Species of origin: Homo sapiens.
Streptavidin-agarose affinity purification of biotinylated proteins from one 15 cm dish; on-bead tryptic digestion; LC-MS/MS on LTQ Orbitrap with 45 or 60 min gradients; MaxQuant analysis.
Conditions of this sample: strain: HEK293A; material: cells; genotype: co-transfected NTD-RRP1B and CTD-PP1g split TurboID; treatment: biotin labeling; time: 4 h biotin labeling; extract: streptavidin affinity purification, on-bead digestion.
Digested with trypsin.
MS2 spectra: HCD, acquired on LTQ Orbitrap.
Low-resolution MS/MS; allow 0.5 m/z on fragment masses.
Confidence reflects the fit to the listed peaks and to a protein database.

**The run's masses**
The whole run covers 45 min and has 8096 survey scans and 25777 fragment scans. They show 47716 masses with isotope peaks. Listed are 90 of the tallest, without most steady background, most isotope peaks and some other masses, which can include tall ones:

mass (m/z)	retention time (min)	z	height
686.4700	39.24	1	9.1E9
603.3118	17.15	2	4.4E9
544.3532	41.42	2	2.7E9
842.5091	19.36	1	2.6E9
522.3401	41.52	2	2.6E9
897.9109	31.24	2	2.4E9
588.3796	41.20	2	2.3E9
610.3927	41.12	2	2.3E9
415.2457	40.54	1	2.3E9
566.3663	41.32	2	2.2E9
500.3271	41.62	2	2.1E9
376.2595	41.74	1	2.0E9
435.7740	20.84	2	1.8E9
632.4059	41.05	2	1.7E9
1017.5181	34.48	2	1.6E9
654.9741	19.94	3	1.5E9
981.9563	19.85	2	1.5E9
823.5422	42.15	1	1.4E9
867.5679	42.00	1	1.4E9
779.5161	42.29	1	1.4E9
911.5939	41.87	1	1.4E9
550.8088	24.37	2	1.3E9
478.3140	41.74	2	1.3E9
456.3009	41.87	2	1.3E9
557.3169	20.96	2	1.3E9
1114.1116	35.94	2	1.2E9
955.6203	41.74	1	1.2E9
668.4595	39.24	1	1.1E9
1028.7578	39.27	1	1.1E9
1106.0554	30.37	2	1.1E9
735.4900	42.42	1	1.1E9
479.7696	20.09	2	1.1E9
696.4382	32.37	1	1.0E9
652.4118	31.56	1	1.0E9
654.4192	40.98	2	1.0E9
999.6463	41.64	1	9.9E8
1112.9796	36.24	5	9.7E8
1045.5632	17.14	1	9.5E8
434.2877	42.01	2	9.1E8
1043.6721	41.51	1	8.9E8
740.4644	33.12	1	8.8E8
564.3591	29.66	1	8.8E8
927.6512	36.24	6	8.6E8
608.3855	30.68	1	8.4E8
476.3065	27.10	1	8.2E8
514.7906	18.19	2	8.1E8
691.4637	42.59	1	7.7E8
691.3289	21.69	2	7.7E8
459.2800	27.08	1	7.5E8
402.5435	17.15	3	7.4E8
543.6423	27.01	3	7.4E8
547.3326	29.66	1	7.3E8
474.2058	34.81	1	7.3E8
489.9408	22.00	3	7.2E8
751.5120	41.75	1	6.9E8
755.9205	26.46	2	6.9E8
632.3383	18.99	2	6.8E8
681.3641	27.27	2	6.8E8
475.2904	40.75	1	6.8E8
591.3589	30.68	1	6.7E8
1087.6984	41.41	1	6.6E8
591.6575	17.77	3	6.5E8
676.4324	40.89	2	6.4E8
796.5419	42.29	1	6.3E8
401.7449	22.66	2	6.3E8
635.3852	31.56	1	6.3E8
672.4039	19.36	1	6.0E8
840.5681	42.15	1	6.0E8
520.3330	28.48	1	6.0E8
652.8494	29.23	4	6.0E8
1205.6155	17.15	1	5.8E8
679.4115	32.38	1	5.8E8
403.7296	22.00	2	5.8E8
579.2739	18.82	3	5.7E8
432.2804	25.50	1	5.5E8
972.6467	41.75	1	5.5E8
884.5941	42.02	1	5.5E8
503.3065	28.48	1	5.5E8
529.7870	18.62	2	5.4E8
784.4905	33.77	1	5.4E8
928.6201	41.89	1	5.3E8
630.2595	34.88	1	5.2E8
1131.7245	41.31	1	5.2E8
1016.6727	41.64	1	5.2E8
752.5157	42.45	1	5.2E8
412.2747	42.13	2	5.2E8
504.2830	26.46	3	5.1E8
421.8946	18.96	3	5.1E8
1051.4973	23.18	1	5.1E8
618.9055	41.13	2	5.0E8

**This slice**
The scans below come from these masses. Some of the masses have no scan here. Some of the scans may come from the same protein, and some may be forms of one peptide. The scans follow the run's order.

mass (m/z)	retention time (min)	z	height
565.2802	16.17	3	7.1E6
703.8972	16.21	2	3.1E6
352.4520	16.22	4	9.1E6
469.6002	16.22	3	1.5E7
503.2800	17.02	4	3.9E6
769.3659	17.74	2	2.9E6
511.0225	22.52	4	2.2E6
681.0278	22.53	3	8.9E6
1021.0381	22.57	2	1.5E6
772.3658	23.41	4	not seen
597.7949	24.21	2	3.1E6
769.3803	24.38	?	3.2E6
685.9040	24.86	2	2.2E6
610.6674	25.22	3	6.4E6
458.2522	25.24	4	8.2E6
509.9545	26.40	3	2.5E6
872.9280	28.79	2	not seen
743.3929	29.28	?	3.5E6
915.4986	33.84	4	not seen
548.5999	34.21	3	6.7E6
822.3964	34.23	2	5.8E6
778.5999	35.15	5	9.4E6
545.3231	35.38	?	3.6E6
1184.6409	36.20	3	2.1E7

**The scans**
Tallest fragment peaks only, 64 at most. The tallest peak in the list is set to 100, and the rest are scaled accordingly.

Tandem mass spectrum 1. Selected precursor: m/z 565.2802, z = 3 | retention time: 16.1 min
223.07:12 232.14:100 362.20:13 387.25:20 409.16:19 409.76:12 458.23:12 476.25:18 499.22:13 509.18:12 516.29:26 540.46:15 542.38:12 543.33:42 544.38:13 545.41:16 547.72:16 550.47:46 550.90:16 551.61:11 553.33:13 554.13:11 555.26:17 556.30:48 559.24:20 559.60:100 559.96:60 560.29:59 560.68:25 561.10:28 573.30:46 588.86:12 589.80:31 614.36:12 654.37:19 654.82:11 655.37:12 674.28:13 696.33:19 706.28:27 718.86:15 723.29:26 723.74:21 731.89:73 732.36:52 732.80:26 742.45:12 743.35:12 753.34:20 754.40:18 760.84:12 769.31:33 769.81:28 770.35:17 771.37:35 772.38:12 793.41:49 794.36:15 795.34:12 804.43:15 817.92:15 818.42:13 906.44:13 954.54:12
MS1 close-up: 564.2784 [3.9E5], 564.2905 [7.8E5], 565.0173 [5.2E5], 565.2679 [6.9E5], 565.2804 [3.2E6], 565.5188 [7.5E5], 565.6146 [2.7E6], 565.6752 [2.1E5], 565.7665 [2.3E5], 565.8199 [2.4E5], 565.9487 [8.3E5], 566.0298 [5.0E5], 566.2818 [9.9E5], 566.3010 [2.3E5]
Fragment annotation: 232.14 (y2 +GR) | 560.29 (y5 +GRD) | 723.29 (y6 +Y) | 362.20 (y6^2) | 589.80 (y11^2) | 654.37 (y12^2 +E) | 718.86 (y13^2 +E) | 769.31 (y14^2 +T) | 387.25 (b3 +RTE) | 516.29 (b4 +E) | 573.30 (b5 +G) | 771.37 (b7 +PT) | 674.28 (b12^2) | 731.89 (b13^2 +D) | 499.22 (b4-NH3) | 555.26 (b5-H2O) | 556.30 (b5-NH3) | 753.34 (b7-H2O) | 559.60 (precursor-H2O^3) | 772.38 (b7 iso1)
Ranked matches:
- RTEEGPTLSYGRDGR [near certain]
From: Matrin-3 (MATR3, P43243)

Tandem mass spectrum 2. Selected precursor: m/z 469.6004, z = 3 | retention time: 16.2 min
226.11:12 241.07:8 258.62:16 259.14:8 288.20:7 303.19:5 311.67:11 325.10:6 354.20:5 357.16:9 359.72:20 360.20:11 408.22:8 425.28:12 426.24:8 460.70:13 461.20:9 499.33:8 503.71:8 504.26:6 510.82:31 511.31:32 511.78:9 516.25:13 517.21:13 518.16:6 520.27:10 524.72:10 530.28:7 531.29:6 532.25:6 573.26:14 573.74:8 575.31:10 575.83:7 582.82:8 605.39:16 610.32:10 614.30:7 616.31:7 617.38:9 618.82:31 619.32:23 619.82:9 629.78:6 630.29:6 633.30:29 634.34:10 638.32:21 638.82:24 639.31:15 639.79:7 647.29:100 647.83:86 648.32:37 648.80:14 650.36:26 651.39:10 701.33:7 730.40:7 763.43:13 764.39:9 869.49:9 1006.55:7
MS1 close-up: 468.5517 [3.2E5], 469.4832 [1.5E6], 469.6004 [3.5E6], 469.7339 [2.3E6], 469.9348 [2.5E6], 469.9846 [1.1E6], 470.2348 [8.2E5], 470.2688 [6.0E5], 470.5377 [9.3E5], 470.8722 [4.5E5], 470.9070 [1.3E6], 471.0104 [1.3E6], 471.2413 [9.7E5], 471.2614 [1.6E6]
Fragment annotation: 288.20 (y2 +IR) | 425.28 (y3 +H) | 650.36 (y5 +PQ) | 763.43 (y6 +L) | 460.70 (y7^2 +R) | 510.82 (y8^2 +T) | 575.31 (y9^2 +E) | 618.82 (y10^2 +S) | 647.29 (y11^2 +G) | 408.22 (y3-NH3) | 633.30 (y5-NH3) | 634.34 (y5-NH3 iso1) | 651.39 (y5 iso1)
Ranked matches:
- LGSETRLPQHIR [near certain]
From: Ubiquitin carboxyl-terminal hydrolase 36 (USP36, Q9P275)

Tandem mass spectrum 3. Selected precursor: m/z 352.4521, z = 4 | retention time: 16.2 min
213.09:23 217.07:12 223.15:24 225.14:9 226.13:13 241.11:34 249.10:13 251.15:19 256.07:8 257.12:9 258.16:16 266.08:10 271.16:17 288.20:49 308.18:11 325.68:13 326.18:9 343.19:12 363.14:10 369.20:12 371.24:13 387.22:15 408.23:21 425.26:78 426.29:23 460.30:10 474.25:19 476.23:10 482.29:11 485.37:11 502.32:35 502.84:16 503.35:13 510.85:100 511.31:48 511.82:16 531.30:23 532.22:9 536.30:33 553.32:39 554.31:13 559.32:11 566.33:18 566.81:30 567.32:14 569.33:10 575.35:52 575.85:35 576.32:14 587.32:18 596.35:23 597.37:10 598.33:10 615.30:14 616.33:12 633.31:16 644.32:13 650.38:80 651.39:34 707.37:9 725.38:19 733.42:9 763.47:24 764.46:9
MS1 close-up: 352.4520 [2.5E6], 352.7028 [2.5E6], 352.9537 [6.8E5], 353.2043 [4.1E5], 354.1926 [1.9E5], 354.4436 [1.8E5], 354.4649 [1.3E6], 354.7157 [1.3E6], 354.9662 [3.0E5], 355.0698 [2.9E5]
Same neutral mass as scan 2, at another charge and at about the same time. Shared peaks include that scan's y2, y3, y5, y6, y7^2, y8^2 and y9^2.
Fragment annotation: 288.20 (y2 +IR) | 425.26 (y3 +H) | 553.32 (y4 +Q) | 650.38 (y5 +P) | 763.47 (y6 +L) | 460.30 (y7^2 +R) | 510.85 (y8^2 +T) | 575.35 (y9^2 +E) | 258.16 (b3 +LGS) | 387.22 (b4 +E) | 644.32 (b6 +TR) | 271.16 (y2-NH3) | 408.23 (y3-NH3) | 536.30 (y4-NH3) | 633.31 (y5-NH3) | 369.20 (b4-H2O) | 426.29 (y3 iso1) | 554.31 (y4 iso1) | 651.39 (y5 iso1) | 764.46 (y6 iso1)
Ranked matches:
- LGSETRLPQHIR [near certain]
From: Ubiquitin carboxyl-terminal hydrolase 36 (USP36, Q9P275)

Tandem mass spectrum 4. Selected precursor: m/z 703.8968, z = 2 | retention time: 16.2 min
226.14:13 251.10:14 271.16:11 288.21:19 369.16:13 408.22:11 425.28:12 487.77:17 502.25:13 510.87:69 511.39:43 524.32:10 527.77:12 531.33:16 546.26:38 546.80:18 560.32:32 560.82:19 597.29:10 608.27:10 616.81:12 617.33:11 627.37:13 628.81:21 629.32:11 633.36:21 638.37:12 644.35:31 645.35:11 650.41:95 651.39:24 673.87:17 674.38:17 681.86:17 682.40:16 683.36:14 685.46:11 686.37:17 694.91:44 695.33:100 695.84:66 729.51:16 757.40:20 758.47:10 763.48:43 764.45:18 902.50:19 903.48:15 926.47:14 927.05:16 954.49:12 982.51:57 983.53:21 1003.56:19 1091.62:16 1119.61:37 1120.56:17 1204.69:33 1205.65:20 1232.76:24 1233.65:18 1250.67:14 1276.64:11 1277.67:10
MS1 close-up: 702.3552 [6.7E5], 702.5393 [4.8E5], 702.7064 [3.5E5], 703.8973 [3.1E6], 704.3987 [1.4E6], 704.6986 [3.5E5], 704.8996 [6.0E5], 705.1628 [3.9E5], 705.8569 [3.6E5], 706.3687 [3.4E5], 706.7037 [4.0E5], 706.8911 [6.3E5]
The same neutral mass as scan 3, in a different charge state and at about the same time. Shared peaks include scan 3's b6, y2, y3, y5, y6 and y8^2.
Fragment annotation: 288.21 (y2 +IR) | 425.28 (y3 +H) | 650.41 (y5 +PQ) | 763.48 (y6 +L) | 510.87 (y8^2 +TR) | 644.35 (b6) | 757.40 (b7 +L) | 982.51 (b9 +PQ) | 1119.61 (b10 +H) | 560.32 (b10^2) | 1232.76 (b11 +I) | 271.16 (y2-NH3) | 408.22 (y3-NH3) | 633.36 (y5-NH3) | 1003.56 (y8-NH3) | 1276.64 (y11-NH3) | 369.16 (b4-H2O) | 627.37 (b6-NH3) | 1091.62 (a10) | 695.33 (precursor-H2O^2) | 695.84 (precursor-NH3^2) | 645.35 (b6 iso1) | 651.39 (y5 iso1) | 758.47 (b7 iso1) | 764.45 (y6 iso1) | 983.53 (b9 iso1) | 1120.56 (b10 iso1) | 1233.65 (b11 iso1) | 1277.67 (y11-NH3 iso1)
Ranked matches:
- LGSETRLPQHIR [near certain]
From: Ubiquitin carboxyl-terminal hydrolase 36 (USP36, Q9P275)

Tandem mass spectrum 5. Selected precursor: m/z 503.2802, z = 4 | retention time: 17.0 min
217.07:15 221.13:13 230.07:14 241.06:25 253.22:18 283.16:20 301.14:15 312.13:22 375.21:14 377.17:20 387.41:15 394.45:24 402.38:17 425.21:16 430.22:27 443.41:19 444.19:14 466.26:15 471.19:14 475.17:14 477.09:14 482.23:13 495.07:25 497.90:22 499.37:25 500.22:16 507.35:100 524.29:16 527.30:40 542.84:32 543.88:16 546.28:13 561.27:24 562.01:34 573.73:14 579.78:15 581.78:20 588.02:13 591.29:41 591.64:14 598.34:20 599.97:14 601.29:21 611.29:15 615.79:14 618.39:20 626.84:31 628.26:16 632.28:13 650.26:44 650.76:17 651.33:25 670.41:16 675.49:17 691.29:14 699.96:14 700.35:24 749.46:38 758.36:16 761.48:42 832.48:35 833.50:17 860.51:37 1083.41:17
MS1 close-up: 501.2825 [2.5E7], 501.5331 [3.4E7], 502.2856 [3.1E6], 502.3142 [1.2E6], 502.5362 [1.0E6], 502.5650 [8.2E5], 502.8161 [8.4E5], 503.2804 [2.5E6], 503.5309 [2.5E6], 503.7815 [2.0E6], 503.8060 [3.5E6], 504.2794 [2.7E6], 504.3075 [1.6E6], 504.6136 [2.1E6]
Fragment annotation: 601.29 (y5) | 507.35 (y8^2 +QRQ) | 628.26 (y10^2 +KL) | 482.23 (b4-NH3) | 499.37 (b4 or b8^2)
Ranked matches:
- LQKEQEKLQRQLDEPK [very likely]
From: Eukaryotic translation initiation factor 4B (EIF4B, P23588)

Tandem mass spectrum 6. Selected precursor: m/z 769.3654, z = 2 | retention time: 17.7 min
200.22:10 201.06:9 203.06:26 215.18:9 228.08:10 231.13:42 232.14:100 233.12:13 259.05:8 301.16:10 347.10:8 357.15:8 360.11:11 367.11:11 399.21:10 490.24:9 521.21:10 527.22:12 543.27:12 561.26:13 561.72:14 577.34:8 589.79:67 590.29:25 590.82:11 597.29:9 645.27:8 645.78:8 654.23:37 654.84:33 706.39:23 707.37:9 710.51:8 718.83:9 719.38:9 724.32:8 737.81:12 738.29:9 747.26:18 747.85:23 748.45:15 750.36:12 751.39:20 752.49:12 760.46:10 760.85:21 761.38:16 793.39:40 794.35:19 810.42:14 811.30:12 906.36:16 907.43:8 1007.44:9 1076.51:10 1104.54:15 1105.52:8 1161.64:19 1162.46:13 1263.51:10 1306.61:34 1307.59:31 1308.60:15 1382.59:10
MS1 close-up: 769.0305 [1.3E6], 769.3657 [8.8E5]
Against scan 1, this peptide measures about 156.10 Da lighter. The peaks in common include scan 1's y2, y11^2 and y13^2. Moved by the same mass: scan 1's b3 to 231.13 (b2 here), b4 to 360.11 (b3 here).
Fragment annotation: 232.14 (y2 +GR) | 347.10 (y3 +D) | 810.42 (y7) | 561.26 (y10^2 +PTL) | 589.79 (y11^2 +G) | 718.83 (y13^2 +EE) | 231.13 (b2 +TE) | 360.11 (b3 +E) | 1306.61 (b12) | 215.18 (y2-NH3) | 543.27 (y5-NH3) | 706.39 (y6-NH3) | 793.39 (y7-NH3) | 1104.54 (y10-NH3) | 399.21 (b4-H2O) | 597.29 (b6-H2O) | 203.06 (a2) | 654.23 (y12^2 or b12^2) | 1007.44 (a10 or y9-NH3) | 760.46 (precursor-H2O^2) | 707.37 (y6-NH3 iso1) | 794.35 (y7-NH3 iso1) | 1105.52 (y10-NH3 iso1)
Ranked matches:
- TEEGPTLSYGRDGR [very likely]
From: Matrin-3 (MATR3, P43243)

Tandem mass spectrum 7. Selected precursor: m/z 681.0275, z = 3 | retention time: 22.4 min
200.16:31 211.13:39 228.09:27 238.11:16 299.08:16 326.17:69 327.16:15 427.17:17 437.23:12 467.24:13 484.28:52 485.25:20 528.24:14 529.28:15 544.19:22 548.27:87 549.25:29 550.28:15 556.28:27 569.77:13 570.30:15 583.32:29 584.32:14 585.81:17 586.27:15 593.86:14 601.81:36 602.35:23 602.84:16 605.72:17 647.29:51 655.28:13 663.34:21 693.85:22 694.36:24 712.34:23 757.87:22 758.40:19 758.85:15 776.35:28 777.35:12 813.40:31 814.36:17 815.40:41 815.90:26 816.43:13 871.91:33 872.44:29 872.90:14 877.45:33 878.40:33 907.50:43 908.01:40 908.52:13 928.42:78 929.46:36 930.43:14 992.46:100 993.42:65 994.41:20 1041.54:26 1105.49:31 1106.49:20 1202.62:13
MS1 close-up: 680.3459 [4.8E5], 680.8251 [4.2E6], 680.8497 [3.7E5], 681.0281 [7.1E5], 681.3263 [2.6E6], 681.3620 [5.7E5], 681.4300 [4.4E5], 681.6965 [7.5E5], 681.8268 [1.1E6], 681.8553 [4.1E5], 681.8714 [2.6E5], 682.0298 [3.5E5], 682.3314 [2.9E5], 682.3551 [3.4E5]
Fragment annotation: 601.81 (y5) | 757.87 (y6 +R) | 815.90 (y14^2) | 872.44 (y15^2 +L) | 871.91 (b8) | 712.34 (b13-H2O^2)
Ranked matches:
- NIALDKTDDSNPREAILR [near certain]
From: WD repeat-containing protein 70 (WDR70, Q9NW82)

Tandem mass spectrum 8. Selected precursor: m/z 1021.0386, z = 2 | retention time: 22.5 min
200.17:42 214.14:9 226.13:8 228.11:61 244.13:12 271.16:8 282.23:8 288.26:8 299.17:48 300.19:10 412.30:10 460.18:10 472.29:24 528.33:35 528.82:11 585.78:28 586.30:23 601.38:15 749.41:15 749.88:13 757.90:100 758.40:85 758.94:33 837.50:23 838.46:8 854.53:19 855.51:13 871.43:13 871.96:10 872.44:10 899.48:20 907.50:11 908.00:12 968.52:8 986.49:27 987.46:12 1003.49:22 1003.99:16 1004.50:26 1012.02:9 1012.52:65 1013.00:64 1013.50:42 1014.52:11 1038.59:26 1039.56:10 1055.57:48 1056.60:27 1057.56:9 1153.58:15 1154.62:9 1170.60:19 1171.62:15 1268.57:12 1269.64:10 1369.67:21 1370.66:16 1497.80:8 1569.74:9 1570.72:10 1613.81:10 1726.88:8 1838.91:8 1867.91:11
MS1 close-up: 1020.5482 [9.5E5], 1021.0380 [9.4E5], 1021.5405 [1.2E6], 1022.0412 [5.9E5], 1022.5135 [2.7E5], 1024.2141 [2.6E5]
Same neutral mass as scan 7, at another charge and at about the same time. Recurring here: scan 7's b8, y5 and y15^2.
Fragment annotation: 288.26 (y2 +LR) | 472.29 (y4 +AI) | 601.38 (y5 +E) | 854.53 (y7 +PR) | 968.52 (y8 +N) | 1055.57 (y9 +S) | 528.33 (y9^2) | 1170.60 (y10 +D) | 757.90 (y13^2 +KTD) | 871.96 (y15^2 +LD) | 907.50 (y16^2 +A) | 228.11 (b2 +NI) | 299.17 (b3 +A) | 412.30 (b4 +L) | 871.43 (b8) | 986.49 (b9 +D) | 1569.74 (b14) | 837.50 (y7-NH3) | 1038.59 (y9-NH3) | 1153.58 (y10-NH3) | 1268.57 (y11-NH3) | 1369.67 (y12-NH3) | 1497.80 (y13-NH3) | 282.23 (b3-NH3) | 200.17 (a2) | 1838.91 (a17) | 1012.02 (precursor-H2O^2) | 1013.00 (precursor-NH3^2) | 838.46 (y7-NH3 iso1) | 855.51 (y7 iso1) | 987.46 (b9 iso1) | 1039.56 (y9-NH3 iso1) | 1056.60 (y9 iso1) | 1154.62 (y10-NH3 iso1) | 1171.62 (y10 iso1) | 1269.64 (y11-NH3 iso1) | 1370.66 (y12-NH3 iso1) | 1570.72 (b14 iso1)
Ranked matches:
- NIALDKTDDSNPREAILR [near certain]
From: WD repeat-containing protein 70 (WDR70, Q9NW82)

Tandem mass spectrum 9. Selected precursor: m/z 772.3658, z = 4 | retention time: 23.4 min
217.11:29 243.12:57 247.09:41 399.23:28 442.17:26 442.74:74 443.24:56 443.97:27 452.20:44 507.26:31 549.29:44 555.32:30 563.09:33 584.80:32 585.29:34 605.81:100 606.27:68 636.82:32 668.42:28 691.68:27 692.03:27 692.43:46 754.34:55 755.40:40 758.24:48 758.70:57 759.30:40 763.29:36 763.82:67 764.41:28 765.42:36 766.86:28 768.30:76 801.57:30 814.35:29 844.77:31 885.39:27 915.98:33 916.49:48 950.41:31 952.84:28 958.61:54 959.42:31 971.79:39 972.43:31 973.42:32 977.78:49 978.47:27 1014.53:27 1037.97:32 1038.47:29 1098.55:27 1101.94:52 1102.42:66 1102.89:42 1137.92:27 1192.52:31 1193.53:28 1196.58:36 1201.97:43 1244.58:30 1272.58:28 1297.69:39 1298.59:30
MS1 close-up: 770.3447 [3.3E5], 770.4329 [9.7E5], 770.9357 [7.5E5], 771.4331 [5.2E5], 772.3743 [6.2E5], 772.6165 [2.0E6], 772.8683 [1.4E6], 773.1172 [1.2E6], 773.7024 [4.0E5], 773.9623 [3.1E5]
Fragment annotation: 765.42 (y12^2) | 605.81 (y14^3 +ER) | 972.43 (y15^2 +E) | 915.98 (y22^3) | 958.61 (y23^3 +Q) | 814.35 (b7) | 885.39 (b8 +A) | 1014.53 (b9 +E) | 1272.58 (b11 +EE) | 1102.42 (b18^2) | 1137.92 (b19^2 +A) | 442.17 (y3-NH3) | 555.32 (y4-NH3) | 668.42 (y5-NH3 or b6-NH3) | 758.70 (y18^3 or b19^3) | 801.57 (y19^3 or b20^3) | 1201.97 (y19^2 or b20^2)
Ranked matches:
- GRQSQQEAEEEEREEEEEAQIIQRR [near certain]
From: Something about silencing protein 10 (UTP3, Q9NQZ2)

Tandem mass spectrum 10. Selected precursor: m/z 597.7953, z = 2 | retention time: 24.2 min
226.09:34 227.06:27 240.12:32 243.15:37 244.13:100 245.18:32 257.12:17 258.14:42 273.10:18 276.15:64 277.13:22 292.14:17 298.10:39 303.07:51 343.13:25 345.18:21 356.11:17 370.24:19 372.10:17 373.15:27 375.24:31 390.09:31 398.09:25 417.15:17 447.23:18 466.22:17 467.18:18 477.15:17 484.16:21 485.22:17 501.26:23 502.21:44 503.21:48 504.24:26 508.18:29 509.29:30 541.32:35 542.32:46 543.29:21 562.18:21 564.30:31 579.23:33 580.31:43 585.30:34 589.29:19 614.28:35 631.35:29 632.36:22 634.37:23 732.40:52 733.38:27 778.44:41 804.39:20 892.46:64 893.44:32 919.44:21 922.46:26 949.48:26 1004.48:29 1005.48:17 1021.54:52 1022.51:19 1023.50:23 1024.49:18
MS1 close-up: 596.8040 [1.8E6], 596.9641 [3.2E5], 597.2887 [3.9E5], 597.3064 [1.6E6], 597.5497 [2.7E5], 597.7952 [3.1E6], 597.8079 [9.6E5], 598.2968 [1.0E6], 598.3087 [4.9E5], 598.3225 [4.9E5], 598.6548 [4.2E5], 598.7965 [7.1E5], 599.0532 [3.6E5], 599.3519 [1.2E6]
Fragment annotation: 276.15 (y2 +EK) | 375.24 (y3 +V) | 503.21 (y4 +K) | 631.35 (y5 +Q) | 778.44 (y6 +F) | 892.46 (y7 +N) | 1021.54 (y8 +E) | 303.07 (b2 +(+42.01)-ME) | 417.15 (b3 +N) | 564.30 (b4 +F) | 919.44 (b7 +QKV) | 1004.48 (y8-NH3) | 893.44 (y7 iso1) | 1005.48 (y8-NH3 iso1) | 1022.51 (y8 iso1)
Ranked matches:
- (+42.01)-MENFQKVEK [near certain]
From: Cyclin-dependent kinase 2 (CDK2, P24941)

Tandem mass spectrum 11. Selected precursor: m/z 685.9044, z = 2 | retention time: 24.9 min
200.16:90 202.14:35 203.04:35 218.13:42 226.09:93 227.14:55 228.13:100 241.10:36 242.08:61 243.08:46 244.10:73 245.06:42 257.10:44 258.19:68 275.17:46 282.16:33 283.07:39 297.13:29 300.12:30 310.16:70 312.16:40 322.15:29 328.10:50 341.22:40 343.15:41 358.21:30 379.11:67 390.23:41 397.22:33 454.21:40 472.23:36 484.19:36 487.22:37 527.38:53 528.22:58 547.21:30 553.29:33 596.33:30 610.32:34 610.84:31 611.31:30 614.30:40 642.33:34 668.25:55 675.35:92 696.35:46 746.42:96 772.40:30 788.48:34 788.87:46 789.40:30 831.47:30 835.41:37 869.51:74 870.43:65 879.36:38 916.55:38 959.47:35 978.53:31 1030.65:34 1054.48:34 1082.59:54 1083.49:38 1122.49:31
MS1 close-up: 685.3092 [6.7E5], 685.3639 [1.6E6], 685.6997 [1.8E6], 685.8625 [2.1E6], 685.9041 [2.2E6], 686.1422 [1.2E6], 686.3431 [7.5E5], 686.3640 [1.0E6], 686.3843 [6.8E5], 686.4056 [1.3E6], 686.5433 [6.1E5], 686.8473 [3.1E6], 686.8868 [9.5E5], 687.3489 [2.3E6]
Fragment annotation: 275.17 (y2 +QK) | 390.23 (y3 +D) | 675.35 (y6 +SVV) | 788.48 (y7 +L) | 916.55 (y8 +K) | 1030.65 (y9 +N) | 228.13 (b2 +NL) | 341.22 (b3 +I) | 696.35 (b6 +NKL) | 200.16 (a2)
Ranked matches:
- NLINKLSVVDQK [near certain]
From: Something about silencing protein 10 (UTP3, Q9NQZ2)

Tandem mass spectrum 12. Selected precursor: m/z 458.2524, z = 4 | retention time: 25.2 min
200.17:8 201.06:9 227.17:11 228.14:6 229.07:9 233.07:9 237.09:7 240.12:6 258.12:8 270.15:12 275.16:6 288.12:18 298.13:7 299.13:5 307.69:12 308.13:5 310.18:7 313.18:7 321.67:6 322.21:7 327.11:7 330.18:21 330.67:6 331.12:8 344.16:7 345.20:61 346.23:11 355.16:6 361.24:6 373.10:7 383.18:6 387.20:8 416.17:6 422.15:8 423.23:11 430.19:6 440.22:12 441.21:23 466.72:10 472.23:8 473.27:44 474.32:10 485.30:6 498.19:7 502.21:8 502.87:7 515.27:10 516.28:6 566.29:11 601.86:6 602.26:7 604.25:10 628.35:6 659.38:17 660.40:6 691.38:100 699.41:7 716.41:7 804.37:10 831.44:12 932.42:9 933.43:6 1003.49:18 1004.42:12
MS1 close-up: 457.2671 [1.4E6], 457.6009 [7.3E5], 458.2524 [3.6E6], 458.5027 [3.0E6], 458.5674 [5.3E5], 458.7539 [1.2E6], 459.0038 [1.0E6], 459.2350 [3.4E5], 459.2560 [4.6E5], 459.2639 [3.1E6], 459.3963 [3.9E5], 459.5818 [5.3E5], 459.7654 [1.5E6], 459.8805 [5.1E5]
Fragment annotation: 288.12 (y2 +LR) | 345.20 (y3 +G) | 473.27 (y4 +K) | 237.09 (y4^2) | 659.38 (y5 +W) | 330.18 (y5^2) | 831.44 (y7 +GD) | 416.17 (y7^2) | 932.42 (y8 +T) | 466.72 (y8^2) | 1003.49 (y9 +A) | 502.21 (y9^2) | 566.29 (y10^2 +K) | 601.86 (y11^2 +A) | 201.06 (b4^2) | 515.27 (b5 +D) | 258.12 (b5^2) | 628.35 (b6 +I) | 699.41 (b7 +A) | 270.15 (y2-H2O) | 383.18 (b4-NH3) | 498.19 (b5-NH3) | 200.17 (a2) | 441.21 (b9-NH3^2 or b9-H2O^2) | 474.32 (y4 iso1) | 660.40 (y5 iso1) | 933.43 (y8 iso1) | 1004.42 (y9 iso1)
Ranked matches:
- KVGDDIAKATGDWKGLR [near certain]
From: Large ribosomal subunit protein uL11 (RPL12, P30050)

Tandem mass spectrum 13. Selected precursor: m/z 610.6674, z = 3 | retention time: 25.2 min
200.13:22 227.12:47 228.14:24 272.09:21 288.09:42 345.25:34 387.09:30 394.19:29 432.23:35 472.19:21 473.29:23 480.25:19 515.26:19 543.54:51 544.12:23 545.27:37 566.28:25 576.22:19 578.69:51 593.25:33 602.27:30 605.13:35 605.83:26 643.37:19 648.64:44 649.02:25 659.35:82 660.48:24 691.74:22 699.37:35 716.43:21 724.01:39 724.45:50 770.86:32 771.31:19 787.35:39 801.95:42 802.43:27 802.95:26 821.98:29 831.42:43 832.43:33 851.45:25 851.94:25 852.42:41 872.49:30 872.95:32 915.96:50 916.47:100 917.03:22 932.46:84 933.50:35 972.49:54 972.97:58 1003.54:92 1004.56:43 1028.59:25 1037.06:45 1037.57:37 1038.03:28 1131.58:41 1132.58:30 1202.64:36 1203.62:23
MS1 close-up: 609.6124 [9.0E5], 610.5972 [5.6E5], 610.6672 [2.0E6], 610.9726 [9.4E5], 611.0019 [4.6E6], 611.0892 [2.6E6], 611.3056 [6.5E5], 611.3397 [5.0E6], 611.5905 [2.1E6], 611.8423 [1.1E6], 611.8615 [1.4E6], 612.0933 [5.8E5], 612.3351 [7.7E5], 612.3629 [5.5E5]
The same neutral mass as scan 12, in a different charge state and at about the same time. Shared peaks include scan 12's y3, y4, y5, y7, y8, y9, y10^2 and y11^2.
Fragment annotation: 288.09 (y2 +LR) | 345.25 (y3 +G) | 473.29 (y4 +K) | 659.35 (y5 +W) | 831.42 (y7 +GD) | 932.46 (y8 +T) | 1003.54 (y9 +A) | 1131.58 (y10 +K) | 566.28 (y10^2) | 1202.64 (y11 +A) | 602.27 (y11^2) | 801.95 (y15^2) | 851.45 (y16^2 +V) | 515.26 (b5) | 699.37 (b7 +IA) | 200.13 (a2) | 660.48 (y5 iso1) | 933.50 (y8 iso1) | 1004.56 (y9 iso1) | 1132.58 (y10 iso1) | 1203.62 (y11 iso1)
Ranked matches:
- KVGDDIAKATGDWKGLR [near certain]
From: Large ribosomal subunit protein uL11 (RPL12, P30050)

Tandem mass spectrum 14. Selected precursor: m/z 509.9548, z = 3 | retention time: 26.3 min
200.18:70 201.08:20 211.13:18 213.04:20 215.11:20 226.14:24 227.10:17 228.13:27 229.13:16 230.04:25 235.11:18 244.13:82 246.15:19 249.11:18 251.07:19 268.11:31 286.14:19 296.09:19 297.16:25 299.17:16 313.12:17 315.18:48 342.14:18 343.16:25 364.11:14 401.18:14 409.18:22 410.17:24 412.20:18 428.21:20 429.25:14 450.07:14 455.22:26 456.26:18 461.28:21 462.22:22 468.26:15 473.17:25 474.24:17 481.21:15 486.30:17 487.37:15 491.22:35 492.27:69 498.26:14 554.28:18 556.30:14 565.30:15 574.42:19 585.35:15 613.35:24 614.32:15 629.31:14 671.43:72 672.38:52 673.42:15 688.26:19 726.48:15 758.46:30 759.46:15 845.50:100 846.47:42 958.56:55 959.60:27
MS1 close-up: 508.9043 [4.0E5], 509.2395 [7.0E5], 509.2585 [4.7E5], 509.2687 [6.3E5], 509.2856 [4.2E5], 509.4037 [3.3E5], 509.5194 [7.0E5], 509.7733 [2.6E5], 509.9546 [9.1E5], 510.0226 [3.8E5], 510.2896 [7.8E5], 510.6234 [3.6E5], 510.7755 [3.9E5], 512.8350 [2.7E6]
Fragment annotation: 461.28 (y4) | 574.42 (y5 +L) | 671.43 (y6 +P) | 758.46 (y7 +S) | 845.50 (y8 +S) | 958.56 (y9 +I) | 565.30 (y11^2 +GI) | 228.13 (b2 +NI) | 211.13 (b2-NH3) | 268.11 (b3-NH3) | 200.18 (a2) | 342.14 (b7^2 or y3-H2O) | 613.35 (b13^2 or y12-H2O^2) | 759.46 (y7 iso1) | 846.47 (y8 iso1) | 959.60 (y9 iso1)
Ranked matches:
- NIGN(+0.98)GIISSPLTGKR [very likely]
From: Ubiquitin carboxyl-terminal hydrolase 36 (USP36, Q9P275)

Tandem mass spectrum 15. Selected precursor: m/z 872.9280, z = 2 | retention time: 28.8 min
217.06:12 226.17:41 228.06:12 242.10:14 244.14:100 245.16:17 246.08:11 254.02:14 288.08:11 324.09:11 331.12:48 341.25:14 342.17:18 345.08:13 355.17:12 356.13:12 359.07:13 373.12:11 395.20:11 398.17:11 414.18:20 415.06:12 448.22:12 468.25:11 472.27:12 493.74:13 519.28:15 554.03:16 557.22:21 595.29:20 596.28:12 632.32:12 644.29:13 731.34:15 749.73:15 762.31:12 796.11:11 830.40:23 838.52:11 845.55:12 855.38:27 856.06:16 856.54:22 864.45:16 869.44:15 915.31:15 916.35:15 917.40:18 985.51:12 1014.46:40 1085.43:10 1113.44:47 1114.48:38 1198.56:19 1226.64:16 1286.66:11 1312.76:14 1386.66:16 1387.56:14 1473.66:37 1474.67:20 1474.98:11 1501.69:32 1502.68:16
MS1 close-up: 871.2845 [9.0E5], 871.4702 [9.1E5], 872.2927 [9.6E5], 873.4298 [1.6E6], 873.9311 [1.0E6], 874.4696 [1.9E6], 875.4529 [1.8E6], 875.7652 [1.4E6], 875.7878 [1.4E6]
Fragment annotation: 244.14 (y2 +PK) | 331.12 (y3 +S) | 519.28 (y5 +ST) | 632.32 (y6 +L) | 731.34 (y7 +V) | 830.40 (y8 +V) | 557.22 (b5) | 644.29 (b6 +S) | 915.31 (b8 +RD) | 1014.46 (b9 +V) | 1113.44 (b10 +V) | 1226.64 (b11 +L) | 1501.69 (b14 +STS) | 226.17 (y2-H2O) | 1286.66 (y12-NH3) | 228.06 (a3) | 1198.56 (a11) | 1386.66 (a13) | 1473.66 (a14) | 414.18 (a4 or y4-H2O) | 1114.48 (b10 iso1) | 1502.68 (b14 iso1)
Ranked matches:
- (-17.03)-QGSWDSRDVVLSTSPK [near certain]
From: Ubiquitin carboxyl-terminal hydrolase 36 (USP36, Q9P275)

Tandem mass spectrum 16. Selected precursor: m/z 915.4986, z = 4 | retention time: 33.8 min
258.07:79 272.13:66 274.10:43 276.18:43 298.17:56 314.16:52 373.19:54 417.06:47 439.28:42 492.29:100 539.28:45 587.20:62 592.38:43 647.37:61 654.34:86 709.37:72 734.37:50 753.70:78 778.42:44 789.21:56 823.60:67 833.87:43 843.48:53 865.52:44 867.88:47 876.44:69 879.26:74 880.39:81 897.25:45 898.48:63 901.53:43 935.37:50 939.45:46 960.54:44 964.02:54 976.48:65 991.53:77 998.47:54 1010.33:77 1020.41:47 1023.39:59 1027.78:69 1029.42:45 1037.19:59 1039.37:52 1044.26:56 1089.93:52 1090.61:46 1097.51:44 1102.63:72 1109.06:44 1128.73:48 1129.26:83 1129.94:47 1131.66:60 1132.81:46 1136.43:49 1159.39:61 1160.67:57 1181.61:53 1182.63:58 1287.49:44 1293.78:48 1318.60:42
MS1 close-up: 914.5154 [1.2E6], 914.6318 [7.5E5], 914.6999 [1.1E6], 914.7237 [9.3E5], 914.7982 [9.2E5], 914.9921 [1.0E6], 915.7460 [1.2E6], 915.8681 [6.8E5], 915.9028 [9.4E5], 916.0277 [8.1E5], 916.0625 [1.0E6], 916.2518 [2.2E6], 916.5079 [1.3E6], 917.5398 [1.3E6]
Fragment annotation: 1160.67 (b11) | 867.88 (b16^2)
Ranked matches:
- LNTRLPGDVPPVKHPLQKYAPSSLYPSSLQAER [toss-up]
From: Isoform 3 of Ligand-dependent corepressor (LCOR, Q96JN0-3), if the peptide is right

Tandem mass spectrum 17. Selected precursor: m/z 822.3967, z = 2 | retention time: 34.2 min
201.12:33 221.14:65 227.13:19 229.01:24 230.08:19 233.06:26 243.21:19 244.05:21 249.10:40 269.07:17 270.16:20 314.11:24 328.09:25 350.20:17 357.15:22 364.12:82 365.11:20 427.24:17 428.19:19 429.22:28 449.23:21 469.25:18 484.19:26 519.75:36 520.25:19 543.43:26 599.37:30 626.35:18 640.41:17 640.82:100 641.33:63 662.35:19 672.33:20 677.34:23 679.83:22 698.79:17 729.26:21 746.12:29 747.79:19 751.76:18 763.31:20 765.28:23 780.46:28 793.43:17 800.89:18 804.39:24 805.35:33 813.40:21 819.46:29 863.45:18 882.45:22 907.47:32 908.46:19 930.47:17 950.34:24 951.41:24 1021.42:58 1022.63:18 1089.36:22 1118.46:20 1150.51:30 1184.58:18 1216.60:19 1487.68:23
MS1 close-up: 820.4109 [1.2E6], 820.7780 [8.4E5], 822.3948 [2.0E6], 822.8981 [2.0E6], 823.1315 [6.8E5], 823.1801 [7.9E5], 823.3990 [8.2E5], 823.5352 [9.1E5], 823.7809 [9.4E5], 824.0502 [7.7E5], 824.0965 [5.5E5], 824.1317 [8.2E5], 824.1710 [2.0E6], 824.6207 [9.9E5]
Fragment annotation: 484.19 (y7^2) | 519.75 (y8^2 +A) | 640.82 (y10^2 +LE) | 249.10 (b2 +TF) | 364.12 (b3 +D) | 677.34 (b6 +LEA) | 314.11 (y2-NH3) | 672.33 (y5-NH3) | 819.46 (y6-NH3) | 1150.51 (y9-NH3) | 221.14 (a2) | 449.23 (a4) | 813.40 (precursor-H2O^2) | 365.11 (b3 iso1)
Ranked matches:
- TFDLEAMFEQTRR [very likely]
From: WD repeat-containing protein 70 (WDR70, Q9NW82)

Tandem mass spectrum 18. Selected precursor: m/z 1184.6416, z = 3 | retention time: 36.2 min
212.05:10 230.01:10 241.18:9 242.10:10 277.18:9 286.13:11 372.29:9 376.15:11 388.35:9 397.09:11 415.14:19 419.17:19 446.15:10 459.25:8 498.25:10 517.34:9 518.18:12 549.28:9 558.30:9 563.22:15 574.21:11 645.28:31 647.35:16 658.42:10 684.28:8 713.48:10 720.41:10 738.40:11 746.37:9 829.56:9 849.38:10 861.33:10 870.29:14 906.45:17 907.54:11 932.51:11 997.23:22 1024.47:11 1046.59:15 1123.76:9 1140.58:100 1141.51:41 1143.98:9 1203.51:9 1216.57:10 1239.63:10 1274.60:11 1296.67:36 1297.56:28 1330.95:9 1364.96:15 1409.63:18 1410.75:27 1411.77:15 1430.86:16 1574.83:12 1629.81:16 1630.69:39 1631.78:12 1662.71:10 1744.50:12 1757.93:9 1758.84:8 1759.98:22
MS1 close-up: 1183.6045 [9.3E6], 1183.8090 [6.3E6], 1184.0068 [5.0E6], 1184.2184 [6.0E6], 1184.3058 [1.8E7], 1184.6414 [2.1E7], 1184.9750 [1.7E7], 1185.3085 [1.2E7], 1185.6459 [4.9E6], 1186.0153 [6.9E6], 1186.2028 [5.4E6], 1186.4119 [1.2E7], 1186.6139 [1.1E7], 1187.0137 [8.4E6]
Fragment annotation: none made
Ranked matches: no confident match

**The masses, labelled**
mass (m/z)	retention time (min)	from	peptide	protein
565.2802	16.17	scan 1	RTEEGPTLSYGRDGR	MATR3
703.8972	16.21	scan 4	LGSETRLPQHIR	USP36
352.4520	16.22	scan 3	LGSETRLPQHIR	USP36
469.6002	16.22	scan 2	LGSETRLPQHIR	USP36
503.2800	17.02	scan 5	LQKEQEKLQRQLDEPK	EIF4B
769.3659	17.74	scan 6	TEEGPTLSYGRDGR	MATR3
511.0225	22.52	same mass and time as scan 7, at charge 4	NIALDKTDDSNPREAILR	WDR70
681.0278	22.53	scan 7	NIALDKTDDSNPREAILR	WDR70
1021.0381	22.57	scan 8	NIALDKTDDSNPREAILR	WDR70
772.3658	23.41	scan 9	GRQSQQEAEEEEREEEEEAQIIQRR	UTP3
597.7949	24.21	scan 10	(+42.01)-MENFQKVEK	CDK2
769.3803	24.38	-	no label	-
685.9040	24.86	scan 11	NLINKLSVVDQK	UTP3
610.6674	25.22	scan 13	KVGDDIAKATGDWKGLR	RPL12
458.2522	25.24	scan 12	KVGDDIAKATGDWKGLR	RPL12
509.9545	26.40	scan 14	NIGN(+0.98)GIISSPLTGKR	USP36
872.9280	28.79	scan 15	(-17.03)-QGSWDSRDVVLSTSPK	USP36
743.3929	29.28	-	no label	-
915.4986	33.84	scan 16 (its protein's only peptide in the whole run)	LNTRLPGDVPPVKHPLQKYAPSSLYPSSLQAER (uncertain)	LCOR, if the peptide is right (rests on one peptide)
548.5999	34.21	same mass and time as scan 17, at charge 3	TFDLEAMFEQTRR	WDR70
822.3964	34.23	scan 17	TFDLEAMFEQTRR	WDR70
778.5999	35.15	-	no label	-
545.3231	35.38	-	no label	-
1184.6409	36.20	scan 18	no label	-

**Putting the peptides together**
- Scans 1 and 6: 2 peptides of Matrin-3 (MATR3, P43243). These scans cover residues 149-163 of its 847 residues.
- Scans 2, 3, 4, 14 and 15: 3 peptides of Ubiquitin carboxyl-terminal hydrolase 36 (USP36, Q9P275). These scans cover residues 456-470, 569-584 and 823-834 of its 1123 residues.
- Scans 7, 8 and 17: 2 peptides of WD repeat-containing protein 70 (WDR70, Q9NW82). These scans cover residues 36-48 and 591-608 of its 654 residues.
- Scans 9 and 11: 2 peptides of Something about silencing protein 10 (UTP3, Q9NQZ2). These scans cover residues 147-171 and 306-317 of its 479 residues.